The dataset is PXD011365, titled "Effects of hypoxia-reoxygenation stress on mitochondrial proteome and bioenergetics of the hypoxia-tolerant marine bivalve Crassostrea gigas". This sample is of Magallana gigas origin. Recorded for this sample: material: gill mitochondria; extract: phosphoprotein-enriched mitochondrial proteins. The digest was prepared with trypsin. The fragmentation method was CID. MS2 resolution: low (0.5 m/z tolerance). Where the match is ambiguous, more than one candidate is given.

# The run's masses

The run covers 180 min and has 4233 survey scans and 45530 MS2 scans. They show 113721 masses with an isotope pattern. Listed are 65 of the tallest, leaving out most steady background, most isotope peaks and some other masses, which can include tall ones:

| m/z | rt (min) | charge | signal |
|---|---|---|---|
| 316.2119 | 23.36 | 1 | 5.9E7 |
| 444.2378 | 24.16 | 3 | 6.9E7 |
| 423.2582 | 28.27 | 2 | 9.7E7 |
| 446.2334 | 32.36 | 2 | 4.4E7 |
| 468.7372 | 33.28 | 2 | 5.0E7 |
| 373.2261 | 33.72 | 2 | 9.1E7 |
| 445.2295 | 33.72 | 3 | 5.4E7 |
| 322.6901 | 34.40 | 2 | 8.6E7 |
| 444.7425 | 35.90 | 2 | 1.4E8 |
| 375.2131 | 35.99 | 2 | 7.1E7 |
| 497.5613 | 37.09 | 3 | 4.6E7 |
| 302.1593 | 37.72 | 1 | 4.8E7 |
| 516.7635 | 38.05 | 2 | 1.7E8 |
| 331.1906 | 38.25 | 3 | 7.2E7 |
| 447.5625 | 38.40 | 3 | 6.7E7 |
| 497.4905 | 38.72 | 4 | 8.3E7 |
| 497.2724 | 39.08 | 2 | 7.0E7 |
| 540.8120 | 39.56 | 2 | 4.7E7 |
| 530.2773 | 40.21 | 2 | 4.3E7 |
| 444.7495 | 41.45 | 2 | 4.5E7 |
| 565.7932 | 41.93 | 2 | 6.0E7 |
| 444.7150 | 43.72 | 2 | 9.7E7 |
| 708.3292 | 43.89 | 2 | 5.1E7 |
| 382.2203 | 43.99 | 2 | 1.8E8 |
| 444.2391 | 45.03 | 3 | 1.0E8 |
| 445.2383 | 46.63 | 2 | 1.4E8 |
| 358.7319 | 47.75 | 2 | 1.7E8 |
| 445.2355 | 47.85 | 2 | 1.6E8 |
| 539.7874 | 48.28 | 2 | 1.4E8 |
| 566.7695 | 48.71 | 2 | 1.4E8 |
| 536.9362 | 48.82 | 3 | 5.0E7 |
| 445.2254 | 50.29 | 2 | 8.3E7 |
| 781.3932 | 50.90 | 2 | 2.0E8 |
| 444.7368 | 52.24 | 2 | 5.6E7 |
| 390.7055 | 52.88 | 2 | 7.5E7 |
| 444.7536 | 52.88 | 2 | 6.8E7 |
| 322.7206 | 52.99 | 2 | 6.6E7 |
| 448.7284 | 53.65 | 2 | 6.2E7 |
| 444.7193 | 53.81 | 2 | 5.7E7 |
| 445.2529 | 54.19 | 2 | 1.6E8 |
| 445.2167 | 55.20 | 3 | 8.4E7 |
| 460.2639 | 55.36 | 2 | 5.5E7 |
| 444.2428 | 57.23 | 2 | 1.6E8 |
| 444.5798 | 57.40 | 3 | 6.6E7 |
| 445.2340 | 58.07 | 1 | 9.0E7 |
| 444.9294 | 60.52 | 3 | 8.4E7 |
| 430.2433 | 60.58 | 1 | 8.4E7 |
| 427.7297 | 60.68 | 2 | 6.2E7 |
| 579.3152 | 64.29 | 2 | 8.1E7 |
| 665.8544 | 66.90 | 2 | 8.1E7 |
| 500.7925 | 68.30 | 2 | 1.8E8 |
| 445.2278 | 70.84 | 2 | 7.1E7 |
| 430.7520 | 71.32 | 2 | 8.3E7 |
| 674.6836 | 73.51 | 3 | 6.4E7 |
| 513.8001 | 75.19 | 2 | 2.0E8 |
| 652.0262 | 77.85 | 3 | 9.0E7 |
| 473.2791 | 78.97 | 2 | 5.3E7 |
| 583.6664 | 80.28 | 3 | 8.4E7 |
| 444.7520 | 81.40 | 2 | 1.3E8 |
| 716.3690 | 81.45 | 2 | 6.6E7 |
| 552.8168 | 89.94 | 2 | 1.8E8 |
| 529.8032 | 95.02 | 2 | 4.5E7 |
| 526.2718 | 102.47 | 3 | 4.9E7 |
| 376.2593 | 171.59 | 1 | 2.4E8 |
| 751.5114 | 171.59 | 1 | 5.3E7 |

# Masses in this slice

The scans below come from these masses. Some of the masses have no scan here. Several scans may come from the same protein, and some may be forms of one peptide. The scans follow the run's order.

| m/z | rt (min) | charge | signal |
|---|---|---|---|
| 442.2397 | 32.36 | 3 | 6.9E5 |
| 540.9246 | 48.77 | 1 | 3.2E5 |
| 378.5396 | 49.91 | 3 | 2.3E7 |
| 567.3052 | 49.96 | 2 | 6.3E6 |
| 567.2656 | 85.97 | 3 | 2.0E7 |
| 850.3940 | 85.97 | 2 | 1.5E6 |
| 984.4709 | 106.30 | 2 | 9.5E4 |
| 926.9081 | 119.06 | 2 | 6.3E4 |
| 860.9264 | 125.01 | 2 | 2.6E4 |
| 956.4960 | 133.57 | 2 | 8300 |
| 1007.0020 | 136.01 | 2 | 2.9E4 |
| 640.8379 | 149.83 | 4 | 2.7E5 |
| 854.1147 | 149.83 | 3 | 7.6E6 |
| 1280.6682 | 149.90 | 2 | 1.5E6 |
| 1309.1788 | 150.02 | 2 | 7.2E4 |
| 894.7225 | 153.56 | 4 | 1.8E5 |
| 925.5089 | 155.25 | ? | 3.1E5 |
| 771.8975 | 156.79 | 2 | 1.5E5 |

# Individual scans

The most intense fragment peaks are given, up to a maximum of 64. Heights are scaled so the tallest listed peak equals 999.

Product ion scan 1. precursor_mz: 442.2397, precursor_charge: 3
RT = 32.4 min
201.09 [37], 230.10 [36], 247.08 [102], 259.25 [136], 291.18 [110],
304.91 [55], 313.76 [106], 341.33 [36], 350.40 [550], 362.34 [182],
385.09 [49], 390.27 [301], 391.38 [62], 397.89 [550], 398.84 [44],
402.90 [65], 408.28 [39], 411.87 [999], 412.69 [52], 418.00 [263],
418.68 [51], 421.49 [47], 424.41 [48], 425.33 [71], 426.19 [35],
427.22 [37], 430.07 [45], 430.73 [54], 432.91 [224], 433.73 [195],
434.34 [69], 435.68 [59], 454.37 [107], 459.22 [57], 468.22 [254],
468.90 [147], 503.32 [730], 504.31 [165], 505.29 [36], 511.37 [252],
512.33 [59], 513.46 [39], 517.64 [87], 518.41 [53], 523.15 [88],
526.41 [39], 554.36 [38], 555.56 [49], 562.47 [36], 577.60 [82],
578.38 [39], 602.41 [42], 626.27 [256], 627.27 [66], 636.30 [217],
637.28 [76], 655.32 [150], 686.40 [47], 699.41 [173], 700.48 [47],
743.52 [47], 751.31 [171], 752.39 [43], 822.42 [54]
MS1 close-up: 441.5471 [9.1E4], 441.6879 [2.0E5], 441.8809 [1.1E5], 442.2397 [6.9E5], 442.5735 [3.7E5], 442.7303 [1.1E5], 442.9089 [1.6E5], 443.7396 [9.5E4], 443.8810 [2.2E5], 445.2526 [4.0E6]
Annotated peaks: y3 291.18; y4 390.27; y5 503.32; y6 602.41; y7 699.41; y7^2 350.40; b6 626.27; b6^2 313.76; b7^2 362.34; b8 822.42; b8^2 411.87; b9^2 468.22; b10^2 517.64; y4 M+1 391.38; y5 M+1 504.31; b6 M+1 627.27; y7 M+1 700.48
Plausible peptides:
  TLHGGC(+57.02)PVLVGSK | almost certain

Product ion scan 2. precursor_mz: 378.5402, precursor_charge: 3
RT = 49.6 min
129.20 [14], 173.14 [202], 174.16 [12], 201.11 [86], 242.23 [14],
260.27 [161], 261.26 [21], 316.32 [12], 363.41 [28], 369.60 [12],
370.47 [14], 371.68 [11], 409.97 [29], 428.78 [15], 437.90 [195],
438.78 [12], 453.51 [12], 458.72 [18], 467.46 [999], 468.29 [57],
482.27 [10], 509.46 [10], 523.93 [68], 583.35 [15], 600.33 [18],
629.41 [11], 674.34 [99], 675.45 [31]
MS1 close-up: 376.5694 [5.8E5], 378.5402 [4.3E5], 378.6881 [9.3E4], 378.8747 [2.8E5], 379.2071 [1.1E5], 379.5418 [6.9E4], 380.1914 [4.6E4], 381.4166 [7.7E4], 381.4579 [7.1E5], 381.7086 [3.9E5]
Annotated peaks: y2 260.27; y7^2 409.97; y8^2 467.46; y9^2 523.93; b2 201.11; b8^2 437.90; a2 173.14
Plausible peptides:
  SLDSVEKDLK | highly likely

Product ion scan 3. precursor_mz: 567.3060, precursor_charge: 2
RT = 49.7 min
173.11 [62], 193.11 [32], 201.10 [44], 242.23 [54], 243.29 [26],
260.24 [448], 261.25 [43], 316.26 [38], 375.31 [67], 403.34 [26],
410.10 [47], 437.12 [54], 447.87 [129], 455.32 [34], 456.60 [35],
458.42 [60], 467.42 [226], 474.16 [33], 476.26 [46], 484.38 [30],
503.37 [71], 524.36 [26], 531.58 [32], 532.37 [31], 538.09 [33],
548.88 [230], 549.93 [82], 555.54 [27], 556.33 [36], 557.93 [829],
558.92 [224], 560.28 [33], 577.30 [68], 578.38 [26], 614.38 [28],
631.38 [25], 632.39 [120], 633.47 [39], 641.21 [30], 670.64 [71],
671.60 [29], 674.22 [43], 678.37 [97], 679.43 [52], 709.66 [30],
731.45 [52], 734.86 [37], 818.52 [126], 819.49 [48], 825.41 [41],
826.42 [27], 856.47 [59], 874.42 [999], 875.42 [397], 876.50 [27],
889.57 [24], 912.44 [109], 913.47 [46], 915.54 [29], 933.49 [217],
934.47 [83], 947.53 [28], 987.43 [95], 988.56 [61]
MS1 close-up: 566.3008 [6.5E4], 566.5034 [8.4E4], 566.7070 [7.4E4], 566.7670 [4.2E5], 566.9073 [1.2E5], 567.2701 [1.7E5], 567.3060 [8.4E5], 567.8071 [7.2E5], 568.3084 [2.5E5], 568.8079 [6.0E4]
The same neutral mass as scan 2, in a different charge state and at about the same time. The peaks in common include that scan's b2, y2 and y8^2.
Annotated peaks: y2 260.24; y4 503.37; y5 632.39; y7 818.52; y8 933.49; y8^2 467.42; b2 201.10; b3 316.26; b4 403.34; b6 631.38; b8 874.42; b9 987.43; y2-H2O 242.23; y5-H2O 614.38; y8-H2O 915.54; b8-H2O 856.47; a2 173.11; precursor-H2O^2 557.93; y5 M+1 633.47; y7 M+1 819.49; b8 M+1 875.42; y8 M+1 934.47; b9 M+1 988.56
Plausible peptides:
  SLDSVEKDLK | almost certain

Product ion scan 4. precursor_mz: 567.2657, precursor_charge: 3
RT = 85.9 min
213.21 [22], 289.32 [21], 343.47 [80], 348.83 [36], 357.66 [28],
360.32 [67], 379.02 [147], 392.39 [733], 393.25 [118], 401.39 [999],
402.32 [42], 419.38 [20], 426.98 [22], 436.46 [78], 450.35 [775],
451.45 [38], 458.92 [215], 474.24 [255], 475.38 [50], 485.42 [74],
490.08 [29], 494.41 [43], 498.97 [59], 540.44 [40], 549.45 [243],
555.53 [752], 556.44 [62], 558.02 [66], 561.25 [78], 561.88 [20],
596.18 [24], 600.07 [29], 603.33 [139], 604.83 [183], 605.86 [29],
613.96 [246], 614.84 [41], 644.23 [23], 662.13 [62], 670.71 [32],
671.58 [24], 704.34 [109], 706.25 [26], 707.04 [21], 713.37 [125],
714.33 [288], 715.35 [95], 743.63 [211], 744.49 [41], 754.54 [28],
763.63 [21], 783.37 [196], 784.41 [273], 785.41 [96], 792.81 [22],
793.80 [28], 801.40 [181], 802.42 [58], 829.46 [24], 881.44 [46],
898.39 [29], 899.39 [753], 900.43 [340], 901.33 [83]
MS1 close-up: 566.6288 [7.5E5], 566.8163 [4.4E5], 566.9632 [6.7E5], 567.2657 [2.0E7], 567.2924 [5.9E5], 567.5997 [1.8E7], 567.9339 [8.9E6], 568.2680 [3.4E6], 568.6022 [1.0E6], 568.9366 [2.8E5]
Annotated peaks: y2 289.32; y3 360.32; y4 474.24; y5 603.33; y6 704.34; y7 801.40; y7^2 401.39; y8^2 458.92; y9^2 494.41; b5 713.37; b6 784.41; b7 899.39; b7^2 450.35; b9^2 549.45; b10^2 613.96; y7-H2O 783.37; b7-H2O 881.44; b10-H2O^2 604.83; y7-H2O^2 or b6^2 392.39; y4 M+1 475.38; b6 M+1 785.41; y7 M+1 802.42; b7 M+1 900.43
Plausible peptides:
  FRDFFADPTENANR | almost certain

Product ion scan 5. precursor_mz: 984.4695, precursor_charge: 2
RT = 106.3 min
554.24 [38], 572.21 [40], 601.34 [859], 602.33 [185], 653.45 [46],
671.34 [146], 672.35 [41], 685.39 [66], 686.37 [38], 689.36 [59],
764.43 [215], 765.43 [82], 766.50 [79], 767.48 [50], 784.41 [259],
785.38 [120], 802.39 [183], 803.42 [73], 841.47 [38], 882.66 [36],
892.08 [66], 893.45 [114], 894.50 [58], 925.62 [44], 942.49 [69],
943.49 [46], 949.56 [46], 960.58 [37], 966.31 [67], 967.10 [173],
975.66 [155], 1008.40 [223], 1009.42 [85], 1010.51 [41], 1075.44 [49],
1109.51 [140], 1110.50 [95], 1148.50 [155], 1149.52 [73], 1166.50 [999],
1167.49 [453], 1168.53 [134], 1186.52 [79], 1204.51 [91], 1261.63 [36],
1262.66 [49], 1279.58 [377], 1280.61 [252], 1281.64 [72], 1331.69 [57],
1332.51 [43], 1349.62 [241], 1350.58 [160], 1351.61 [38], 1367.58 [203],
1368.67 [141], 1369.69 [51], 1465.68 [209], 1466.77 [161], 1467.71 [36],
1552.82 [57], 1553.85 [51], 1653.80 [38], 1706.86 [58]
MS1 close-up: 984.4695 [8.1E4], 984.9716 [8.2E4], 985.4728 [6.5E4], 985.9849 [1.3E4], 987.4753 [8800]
Annotated peaks: y5 601.34; y6 764.43; y7 893.45; y8 1008.40; y9 1109.51; y10 1166.50; y11 1279.58; y12 1465.68; y13 1552.82; y14 1653.80; b6 689.36; b7 802.39; b9 960.58; b10 1075.44; b11 1204.51; b12 1367.58; b15 1706.86; y10-H2O 1148.50; y11-H2O 1261.63; y11-NH3 1262.66; b6-H2O 671.34; b7-H2O 784.41; b8-H2O 841.47; b9-H2O 942.49; b11-H2O 1186.52; b12-H2O 1349.62; precursor-H2O^2 975.66; y5 M+1 602.33; y6 M+1 765.43; b7 M+1 803.42; y7 M+1 894.50; y8 M+1 1009.42; y9 M+1 1110.50; y10 M+1 1167.49; y11 M+1 1280.61; b12 M+1 1368.67; y12 M+1 1466.77; y13 M+1 1553.85
Plausible peptides:
  VSQTSWLGTDEYPELSR | almost certain

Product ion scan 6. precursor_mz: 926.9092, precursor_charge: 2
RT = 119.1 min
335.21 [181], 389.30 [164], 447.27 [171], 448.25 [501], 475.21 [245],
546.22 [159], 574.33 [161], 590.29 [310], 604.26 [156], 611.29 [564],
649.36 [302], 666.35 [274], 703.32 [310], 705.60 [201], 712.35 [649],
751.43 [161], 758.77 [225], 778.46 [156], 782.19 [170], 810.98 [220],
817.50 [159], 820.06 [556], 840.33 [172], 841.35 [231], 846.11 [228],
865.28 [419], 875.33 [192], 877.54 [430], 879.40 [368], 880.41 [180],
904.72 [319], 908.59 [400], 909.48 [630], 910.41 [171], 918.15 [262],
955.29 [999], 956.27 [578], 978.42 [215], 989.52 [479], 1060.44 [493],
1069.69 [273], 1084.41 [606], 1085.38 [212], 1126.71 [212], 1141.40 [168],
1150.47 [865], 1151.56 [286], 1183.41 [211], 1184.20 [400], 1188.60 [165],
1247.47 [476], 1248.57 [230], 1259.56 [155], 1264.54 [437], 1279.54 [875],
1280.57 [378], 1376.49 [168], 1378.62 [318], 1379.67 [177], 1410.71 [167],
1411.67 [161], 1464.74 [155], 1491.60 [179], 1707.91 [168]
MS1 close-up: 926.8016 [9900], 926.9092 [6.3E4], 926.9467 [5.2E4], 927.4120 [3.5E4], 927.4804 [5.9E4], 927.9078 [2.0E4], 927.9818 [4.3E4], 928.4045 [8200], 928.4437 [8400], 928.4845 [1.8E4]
Annotated peaks: y2 335.21; y3 448.25; y4 611.29; y5 712.35; y6 841.35; y7 955.29; y8 1084.41; y9 1247.47; y10 1376.49; y11 1491.60; y12^2 820.06; b9 1141.40; y12-H2O^2 810.98; b6-H2O 751.43; precursor-H2O^2 918.15; y7 M+1 956.27; y8 M+1 1085.38; y9 M+1 1248.57
Plausible peptides:
  TLFDEYENETYLC(+57.02)R | almost certain

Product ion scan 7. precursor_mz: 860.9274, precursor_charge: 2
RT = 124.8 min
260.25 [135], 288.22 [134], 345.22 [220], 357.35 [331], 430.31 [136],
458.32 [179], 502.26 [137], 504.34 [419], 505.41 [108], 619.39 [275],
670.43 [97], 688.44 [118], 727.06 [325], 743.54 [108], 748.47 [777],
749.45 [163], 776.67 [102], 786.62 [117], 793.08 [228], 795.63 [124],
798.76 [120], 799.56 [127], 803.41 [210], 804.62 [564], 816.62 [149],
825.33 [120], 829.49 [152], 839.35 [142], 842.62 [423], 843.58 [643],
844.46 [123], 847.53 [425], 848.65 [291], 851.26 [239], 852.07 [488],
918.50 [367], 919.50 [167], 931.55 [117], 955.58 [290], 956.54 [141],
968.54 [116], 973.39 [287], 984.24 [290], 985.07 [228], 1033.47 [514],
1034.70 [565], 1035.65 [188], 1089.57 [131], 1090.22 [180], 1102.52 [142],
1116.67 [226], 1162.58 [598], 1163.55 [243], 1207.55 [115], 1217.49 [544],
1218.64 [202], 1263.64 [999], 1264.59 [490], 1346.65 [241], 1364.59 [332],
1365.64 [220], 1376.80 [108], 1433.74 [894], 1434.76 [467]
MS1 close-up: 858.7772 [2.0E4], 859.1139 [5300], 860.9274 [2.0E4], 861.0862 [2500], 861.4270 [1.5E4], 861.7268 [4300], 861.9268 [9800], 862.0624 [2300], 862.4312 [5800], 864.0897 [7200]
Annotated peaks: y2 260.25; y3 357.35; y4 504.34; y5 619.39; y6 748.47; y7 847.53; y8 918.50; y9 1033.47; y10 1162.58; y11 1263.64; y12 1376.80; y13 1433.74; y14^2 804.62; b2 288.22; b3 345.22; b4 458.32; b6 688.44; b7 803.41; b9 973.39; b10 1102.52; b11 1217.49; b12 1364.59; y7-H2O 829.49; b6-H2O 670.43; b9-H2O 955.58; b12-H2O 1346.65; a4 430.31; b14^2 or y14-H2O^2 795.63; precursor-H2O^2 852.07; y4 M+1 505.41; y6 M+1 749.45; y7 M+1 848.65; y8 M+1 919.50; b9-H2O M+1 956.54; y10 M+1 1163.55; b11 M+1 1218.64; y11 M+1 1264.59; b12 M+1 1365.64; y13 M+1 1434.76
Plausible peptides:
  LC(+71.04)GLTEDAVEDFPKI | highly likely

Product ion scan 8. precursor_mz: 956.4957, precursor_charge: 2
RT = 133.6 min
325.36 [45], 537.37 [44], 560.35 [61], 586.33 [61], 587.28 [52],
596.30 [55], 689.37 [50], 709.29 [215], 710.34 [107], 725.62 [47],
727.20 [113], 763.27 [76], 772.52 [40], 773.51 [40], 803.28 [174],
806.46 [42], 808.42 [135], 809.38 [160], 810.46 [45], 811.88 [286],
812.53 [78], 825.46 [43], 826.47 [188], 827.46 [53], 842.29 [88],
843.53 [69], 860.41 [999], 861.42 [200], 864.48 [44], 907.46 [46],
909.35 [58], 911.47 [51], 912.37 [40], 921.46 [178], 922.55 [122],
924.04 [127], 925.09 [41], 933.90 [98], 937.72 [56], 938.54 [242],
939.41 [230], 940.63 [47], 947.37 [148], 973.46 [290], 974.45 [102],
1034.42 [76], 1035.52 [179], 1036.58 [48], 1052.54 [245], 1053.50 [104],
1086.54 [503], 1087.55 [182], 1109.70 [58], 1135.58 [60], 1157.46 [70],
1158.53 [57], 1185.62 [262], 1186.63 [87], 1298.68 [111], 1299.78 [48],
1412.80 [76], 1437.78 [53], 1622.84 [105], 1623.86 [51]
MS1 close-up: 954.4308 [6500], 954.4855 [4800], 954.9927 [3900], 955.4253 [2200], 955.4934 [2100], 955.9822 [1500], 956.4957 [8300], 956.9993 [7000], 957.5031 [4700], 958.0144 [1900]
Annotated peaks: y5 560.35; y6 689.37; y7 803.28; y8 860.41; y9 973.46; y10 1086.54; y11 1185.62; y12 1298.68; y13 1412.80; y15 1622.84; y15^2 811.88; b6 727.20; b7 826.47; b9 1052.54; b10 1109.70; y8-H2O 842.29; b5-H2O 596.30; b6-H2O 709.29; b7-H2O 808.42; b7-NH3 809.38; b8-H2O 921.46; b9-H2O 1034.42; b9-NH3 1035.52; a5 586.33; a8 911.47; precursor-H2O^2 947.37; b7-NH3 M+1 810.46; b7 M+1 827.46; y8 M+1 861.42; b8-H2O M+1 922.55; y9 M+1 974.45; b9-NH3 M+1 1036.58; b9 M+1 1053.50; y10 M+1 1087.55; y11 M+1 1186.63; y12 M+1 1299.78
Plausible peptides:
  EC(+57.02)PLNLVLLGNEDLANK | almost certain

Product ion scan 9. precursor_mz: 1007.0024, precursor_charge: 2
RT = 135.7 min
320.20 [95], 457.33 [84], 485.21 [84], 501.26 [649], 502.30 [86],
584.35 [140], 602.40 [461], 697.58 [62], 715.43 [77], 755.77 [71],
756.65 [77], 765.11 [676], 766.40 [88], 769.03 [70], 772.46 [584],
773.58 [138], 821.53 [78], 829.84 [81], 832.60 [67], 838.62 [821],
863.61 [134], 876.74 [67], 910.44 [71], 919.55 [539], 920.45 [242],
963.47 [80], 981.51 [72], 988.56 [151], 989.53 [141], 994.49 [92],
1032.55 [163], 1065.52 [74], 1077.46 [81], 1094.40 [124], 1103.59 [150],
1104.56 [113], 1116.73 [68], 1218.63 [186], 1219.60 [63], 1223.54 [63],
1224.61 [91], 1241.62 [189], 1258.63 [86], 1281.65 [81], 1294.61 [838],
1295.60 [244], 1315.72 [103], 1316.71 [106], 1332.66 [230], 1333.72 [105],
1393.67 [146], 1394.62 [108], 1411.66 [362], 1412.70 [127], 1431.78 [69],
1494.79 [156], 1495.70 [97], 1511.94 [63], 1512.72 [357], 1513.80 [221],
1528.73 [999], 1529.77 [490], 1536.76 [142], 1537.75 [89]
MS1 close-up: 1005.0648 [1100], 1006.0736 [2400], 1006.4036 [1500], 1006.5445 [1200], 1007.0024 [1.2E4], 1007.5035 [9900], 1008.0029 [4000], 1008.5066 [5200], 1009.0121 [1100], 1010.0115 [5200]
Annotated peaks: y4 501.26; y5 602.40; y6 715.43; y7 772.46; y8 919.55; y9 1032.55; y10 1103.59; y11 1218.63; y12 1332.66; y13 1431.78; y14 1528.73; y14^2 765.11; y15^2 838.62; b4 485.21; b8 910.44; b9 981.51; b10 1094.40; b11 1241.62; b13 1411.66; b14 1512.72; y5-H2O 584.35; y12-NH3 1315.72; b3-H2O 320.20; b10-NH3 1077.46; b11-H2O 1223.54; b11-NH3 1224.61; b12-NH3 1281.65; b13-H2O 1393.67; b14-H2O 1494.79; y4 M+1 502.30; y7 M+1 773.58; y8 M+1 920.45; y10 M+1 1104.56; y11 M+1 1219.60; y12-NH3 M+1 1316.71; y12 M+1 1333.72; b13 M+1 1412.70; b14 M+1 1513.80; y14 M+1 1529.77
Plausible peptides:
  SSYFPVNDALFGLTPEQK | almost certain

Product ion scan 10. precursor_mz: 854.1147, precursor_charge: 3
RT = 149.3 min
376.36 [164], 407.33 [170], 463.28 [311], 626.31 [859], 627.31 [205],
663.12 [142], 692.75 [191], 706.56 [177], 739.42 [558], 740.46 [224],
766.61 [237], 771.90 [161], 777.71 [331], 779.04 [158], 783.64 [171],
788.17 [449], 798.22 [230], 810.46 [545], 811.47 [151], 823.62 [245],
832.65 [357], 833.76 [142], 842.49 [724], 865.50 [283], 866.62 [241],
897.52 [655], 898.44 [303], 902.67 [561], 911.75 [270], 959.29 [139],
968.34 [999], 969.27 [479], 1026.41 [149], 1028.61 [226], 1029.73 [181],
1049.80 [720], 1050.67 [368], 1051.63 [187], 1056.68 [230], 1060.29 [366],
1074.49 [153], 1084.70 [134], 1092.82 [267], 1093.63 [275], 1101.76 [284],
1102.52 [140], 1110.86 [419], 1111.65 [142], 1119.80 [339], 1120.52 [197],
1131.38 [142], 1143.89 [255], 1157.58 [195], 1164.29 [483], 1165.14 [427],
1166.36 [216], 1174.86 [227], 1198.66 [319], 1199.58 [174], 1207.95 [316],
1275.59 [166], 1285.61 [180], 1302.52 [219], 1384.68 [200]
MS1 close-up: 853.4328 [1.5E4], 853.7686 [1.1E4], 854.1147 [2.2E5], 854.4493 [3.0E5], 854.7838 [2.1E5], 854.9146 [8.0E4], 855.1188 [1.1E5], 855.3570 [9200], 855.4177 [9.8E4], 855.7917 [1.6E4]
Annotated peaks: y4 376.36; y5 463.28; y6 626.31; y7 739.42; y8 810.46; y9 897.52; y13 1275.59; y21^2 1060.29; y22^2 1110.86; y23^2 1174.86; b8 865.50; b9 1028.61; b11 1198.66; b12 1285.61; b16^2 832.65; b18^2 911.75; b20^2 1049.80; b23^2 1164.29; b24^2 1207.95; y22-H2O^2 1101.76; b13-H2O^2 663.12; b14-H2O^2 706.56; b15-H2O^2 788.17; b16-H2O^2 823.62; b18-H2O^2 902.67; b22-H2O^2 1119.80; b19^2 or y10 968.34; y6 M+1 627.31; y7 M+1 740.46; y8 M+1 811.47; y9 M+1 898.44; b9 M+1 1029.73; b11 M+1 1199.58
Plausible peptides:
  LVQTPVQVYGLSGSYASALYSAASK | almost certain

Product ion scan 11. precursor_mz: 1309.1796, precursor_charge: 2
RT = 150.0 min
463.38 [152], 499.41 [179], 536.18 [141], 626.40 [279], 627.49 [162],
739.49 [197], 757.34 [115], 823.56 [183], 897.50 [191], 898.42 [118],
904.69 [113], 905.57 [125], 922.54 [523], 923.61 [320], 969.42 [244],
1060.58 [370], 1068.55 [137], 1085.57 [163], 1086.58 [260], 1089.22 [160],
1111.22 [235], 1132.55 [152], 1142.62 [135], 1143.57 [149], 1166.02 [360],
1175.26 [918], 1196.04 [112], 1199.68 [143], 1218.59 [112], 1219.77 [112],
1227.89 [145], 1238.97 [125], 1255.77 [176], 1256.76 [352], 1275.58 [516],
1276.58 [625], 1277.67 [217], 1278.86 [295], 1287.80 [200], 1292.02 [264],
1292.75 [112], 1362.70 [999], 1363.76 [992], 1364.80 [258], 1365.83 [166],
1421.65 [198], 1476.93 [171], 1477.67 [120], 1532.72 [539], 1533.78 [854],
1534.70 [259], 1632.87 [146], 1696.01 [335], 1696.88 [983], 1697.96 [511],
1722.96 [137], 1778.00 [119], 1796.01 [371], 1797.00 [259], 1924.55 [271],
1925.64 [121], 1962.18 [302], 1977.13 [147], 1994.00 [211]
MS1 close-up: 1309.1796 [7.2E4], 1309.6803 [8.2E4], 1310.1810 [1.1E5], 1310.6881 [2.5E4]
Relative to scan 10, this peptide measures about 57.02 Da heavier. Recurring here: that scan's y5, y6, y7, y9 and y13. Moved by the same mass: that scan's b8 to 922.54, b9 to 1085.57, b11 to 1255.77.
Annotated peaks: y5 463.38; y6 626.40; y7 739.49; y9 897.50; y12 1218.59; y13 1275.58; y14 1362.70; y16 1532.72; y17 1696.01; b4 499.41; b7 823.56; b8 922.54; b9 1085.57; b10 1142.62; b11 1255.77; b8-H2O 904.69; b8-NH3 905.57; b9-NH3 1068.55; b15-NH3 1632.87; y9 M+1 898.42; b8 M+1 923.61; y14 M+1 1363.76
Plausible peptides:
  (+57.02)-LVQTPVQVYGLSGSYASALYSAASK | about even

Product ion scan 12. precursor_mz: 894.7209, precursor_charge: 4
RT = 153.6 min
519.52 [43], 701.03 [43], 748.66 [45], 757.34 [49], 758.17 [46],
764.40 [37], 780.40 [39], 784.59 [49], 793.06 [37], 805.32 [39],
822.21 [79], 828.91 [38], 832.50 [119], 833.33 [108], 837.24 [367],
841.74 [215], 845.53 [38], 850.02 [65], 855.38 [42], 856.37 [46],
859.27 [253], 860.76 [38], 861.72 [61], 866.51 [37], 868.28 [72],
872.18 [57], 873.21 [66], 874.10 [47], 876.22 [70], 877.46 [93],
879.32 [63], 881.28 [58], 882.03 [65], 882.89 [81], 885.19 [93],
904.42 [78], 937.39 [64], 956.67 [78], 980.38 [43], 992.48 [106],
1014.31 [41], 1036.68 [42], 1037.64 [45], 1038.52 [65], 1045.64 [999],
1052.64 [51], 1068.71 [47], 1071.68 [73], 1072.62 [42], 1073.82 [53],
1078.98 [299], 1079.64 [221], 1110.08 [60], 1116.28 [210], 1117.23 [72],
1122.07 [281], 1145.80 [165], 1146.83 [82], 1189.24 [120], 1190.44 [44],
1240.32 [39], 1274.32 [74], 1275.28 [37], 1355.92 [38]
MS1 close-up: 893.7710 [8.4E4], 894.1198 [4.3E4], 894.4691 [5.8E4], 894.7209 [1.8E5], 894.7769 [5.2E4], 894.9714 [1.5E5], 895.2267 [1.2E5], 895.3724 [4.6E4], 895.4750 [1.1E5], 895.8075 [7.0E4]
Annotated peaks: y16^2 877.46; y19^2 992.48; y22^2 1145.80; y23^2 1189.24; y25^2 1274.32; y26^2 1355.92; y30^3 1045.64; y31^3 1078.98; b16^2 832.50
Plausible peptides:
  LVQTPVQVYGLSGSYASALYSAASKQKSLDSVEK via the M+1 peak | highly likely

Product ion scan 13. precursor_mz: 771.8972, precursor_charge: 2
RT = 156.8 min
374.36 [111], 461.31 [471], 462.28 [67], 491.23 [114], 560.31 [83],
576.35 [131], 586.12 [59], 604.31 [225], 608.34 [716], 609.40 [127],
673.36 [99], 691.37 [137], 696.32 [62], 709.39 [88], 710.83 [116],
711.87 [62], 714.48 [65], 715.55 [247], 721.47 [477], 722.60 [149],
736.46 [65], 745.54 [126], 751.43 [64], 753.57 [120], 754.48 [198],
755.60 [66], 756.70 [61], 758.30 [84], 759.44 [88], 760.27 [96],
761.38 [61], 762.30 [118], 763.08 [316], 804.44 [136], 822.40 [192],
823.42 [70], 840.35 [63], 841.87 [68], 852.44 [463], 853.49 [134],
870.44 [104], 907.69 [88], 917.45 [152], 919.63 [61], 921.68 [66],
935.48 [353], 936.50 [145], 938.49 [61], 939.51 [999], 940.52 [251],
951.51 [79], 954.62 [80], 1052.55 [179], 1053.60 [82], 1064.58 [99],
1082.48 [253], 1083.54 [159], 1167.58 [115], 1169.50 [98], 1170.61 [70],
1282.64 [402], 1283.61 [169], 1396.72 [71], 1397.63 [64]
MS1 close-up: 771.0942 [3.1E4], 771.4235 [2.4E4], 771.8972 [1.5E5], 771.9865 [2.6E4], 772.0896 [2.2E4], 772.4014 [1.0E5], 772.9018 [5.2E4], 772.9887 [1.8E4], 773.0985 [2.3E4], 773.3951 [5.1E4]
Annotated peaks: y3 374.36; y4 461.31; y5 608.34; y6 721.47; y7 852.44; y8 939.51; y9 1052.55; y10 1167.58; y11 1282.64; y12^2 715.55; b4 491.23; b5 604.31; b6 691.37; b7 822.40; b8 935.48; b9 1082.48; b10 1169.50; b11 1283.61; b12 1396.72; b6-H2O 673.36; b7-H2O 804.44; b8-H2O 917.45; b9-H2O 1064.58; a5 576.35; precursor-H2O^2 763.08; y4 M+1 462.28; y5 M+1 609.40; y6 M+1 722.60; b7 M+1 823.42; y7 M+1 853.49; b8 M+1 936.50; y8 M+1 940.52; y9 M+1 1053.60; b9 M+1 1083.54; b10 M+1 1170.61; b12 M+1 1397.63
Plausible peptides:
  LFDDLSMLFSNLK | almost certain

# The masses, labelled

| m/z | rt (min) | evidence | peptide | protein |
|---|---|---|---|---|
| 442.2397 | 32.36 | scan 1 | TLHGGC(+57.02)PVLVGSK | procollagen-proline 4-dioxygenase (K1QGQ1) |
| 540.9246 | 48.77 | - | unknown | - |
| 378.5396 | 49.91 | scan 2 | SLDSVEKDLK | Oligomycin sensitivity conferral protein (A0A8W8J504) |
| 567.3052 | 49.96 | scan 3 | SLDSVEKDLK | Oligomycin sensitivity conferral protein (A0A8W8J504) |
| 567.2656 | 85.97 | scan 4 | FRDFFADPTENANR | Oligomycin sensitivity conferral protein (A0A8W8J504) |
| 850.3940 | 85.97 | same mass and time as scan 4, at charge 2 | FRDFFADPTENANR | Oligomycin sensitivity conferral protein (A0A8W8J504) |
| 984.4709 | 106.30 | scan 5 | VSQTSWLGTDEYPELSR | procollagen-proline 4-dioxygenase (K1QGQ1) |
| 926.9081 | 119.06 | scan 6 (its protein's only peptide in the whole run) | TLFDEYENETYLC(+57.02)R | Mps one binder kinase activator-like 3 (A0A8W8MBG0) (rests on one peptide) |
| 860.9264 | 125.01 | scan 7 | LC(+71.04)GLTEDAVEDFPKI | procollagen-proline 4-dioxygenase (K1QGQ1) |
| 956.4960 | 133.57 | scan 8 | EC(+57.02)PLNLVLLGNEDLANK | Rho GTPase-activating protein 5 (K1S493) |
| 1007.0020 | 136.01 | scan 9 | SSYFPVNDALFGLTPEQK | Isovaleryl-CoA dehydrogenase, mitochondrial (K1R8B2) |
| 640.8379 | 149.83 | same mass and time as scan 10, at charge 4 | LVQTPVQVYGLSGSYASALYSAASK | Oligomycin sensitivity conferral protein (A0A8W8J504) |
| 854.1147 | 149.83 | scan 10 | LVQTPVQVYGLSGSYASALYSAASK | Oligomycin sensitivity conferral protein (A0A8W8J504) |
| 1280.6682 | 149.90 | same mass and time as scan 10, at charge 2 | LVQTPVQVYGLSGSYASALYSAASK | Oligomycin sensitivity conferral protein (A0A8W8J504) |
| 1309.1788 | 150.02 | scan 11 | (+57.02)-LVQTPVQVYGLSGSYASALYSAASK (uncertain) | Oligomycin sensitivity conferral protein (A0A8W8J504), if the peptide is right |
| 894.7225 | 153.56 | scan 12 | LVQTPVQVYGLSGSYASALYSAASKQKSLDSVEK via the M+1 peak | Oligomycin sensitivity conferral protein (A0A8W8J504) |
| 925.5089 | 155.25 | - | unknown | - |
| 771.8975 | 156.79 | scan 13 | LFDDLSMLFSNLK | Peroxisomal membrane protein 11C (A0A8W8NMW8) |

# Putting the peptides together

- Scans 1, 5 and 7: 3 peptides of procollagen-proline 4-dioxygenase (CGI_10024543, K1QGQ1, Magallana gigas). These scans cover residues 418-434, 548-560 and 577-591 of its 591 residues.
- Scans 2, 3, 4, 10 and 12: 4 peptides of Oligomycin sensitivity conferral protein (A0A8W8J504, Magallana gigas). These scans cover residues 22-58 and 70-83 of its 210 residues. Scan 11 may belong here too.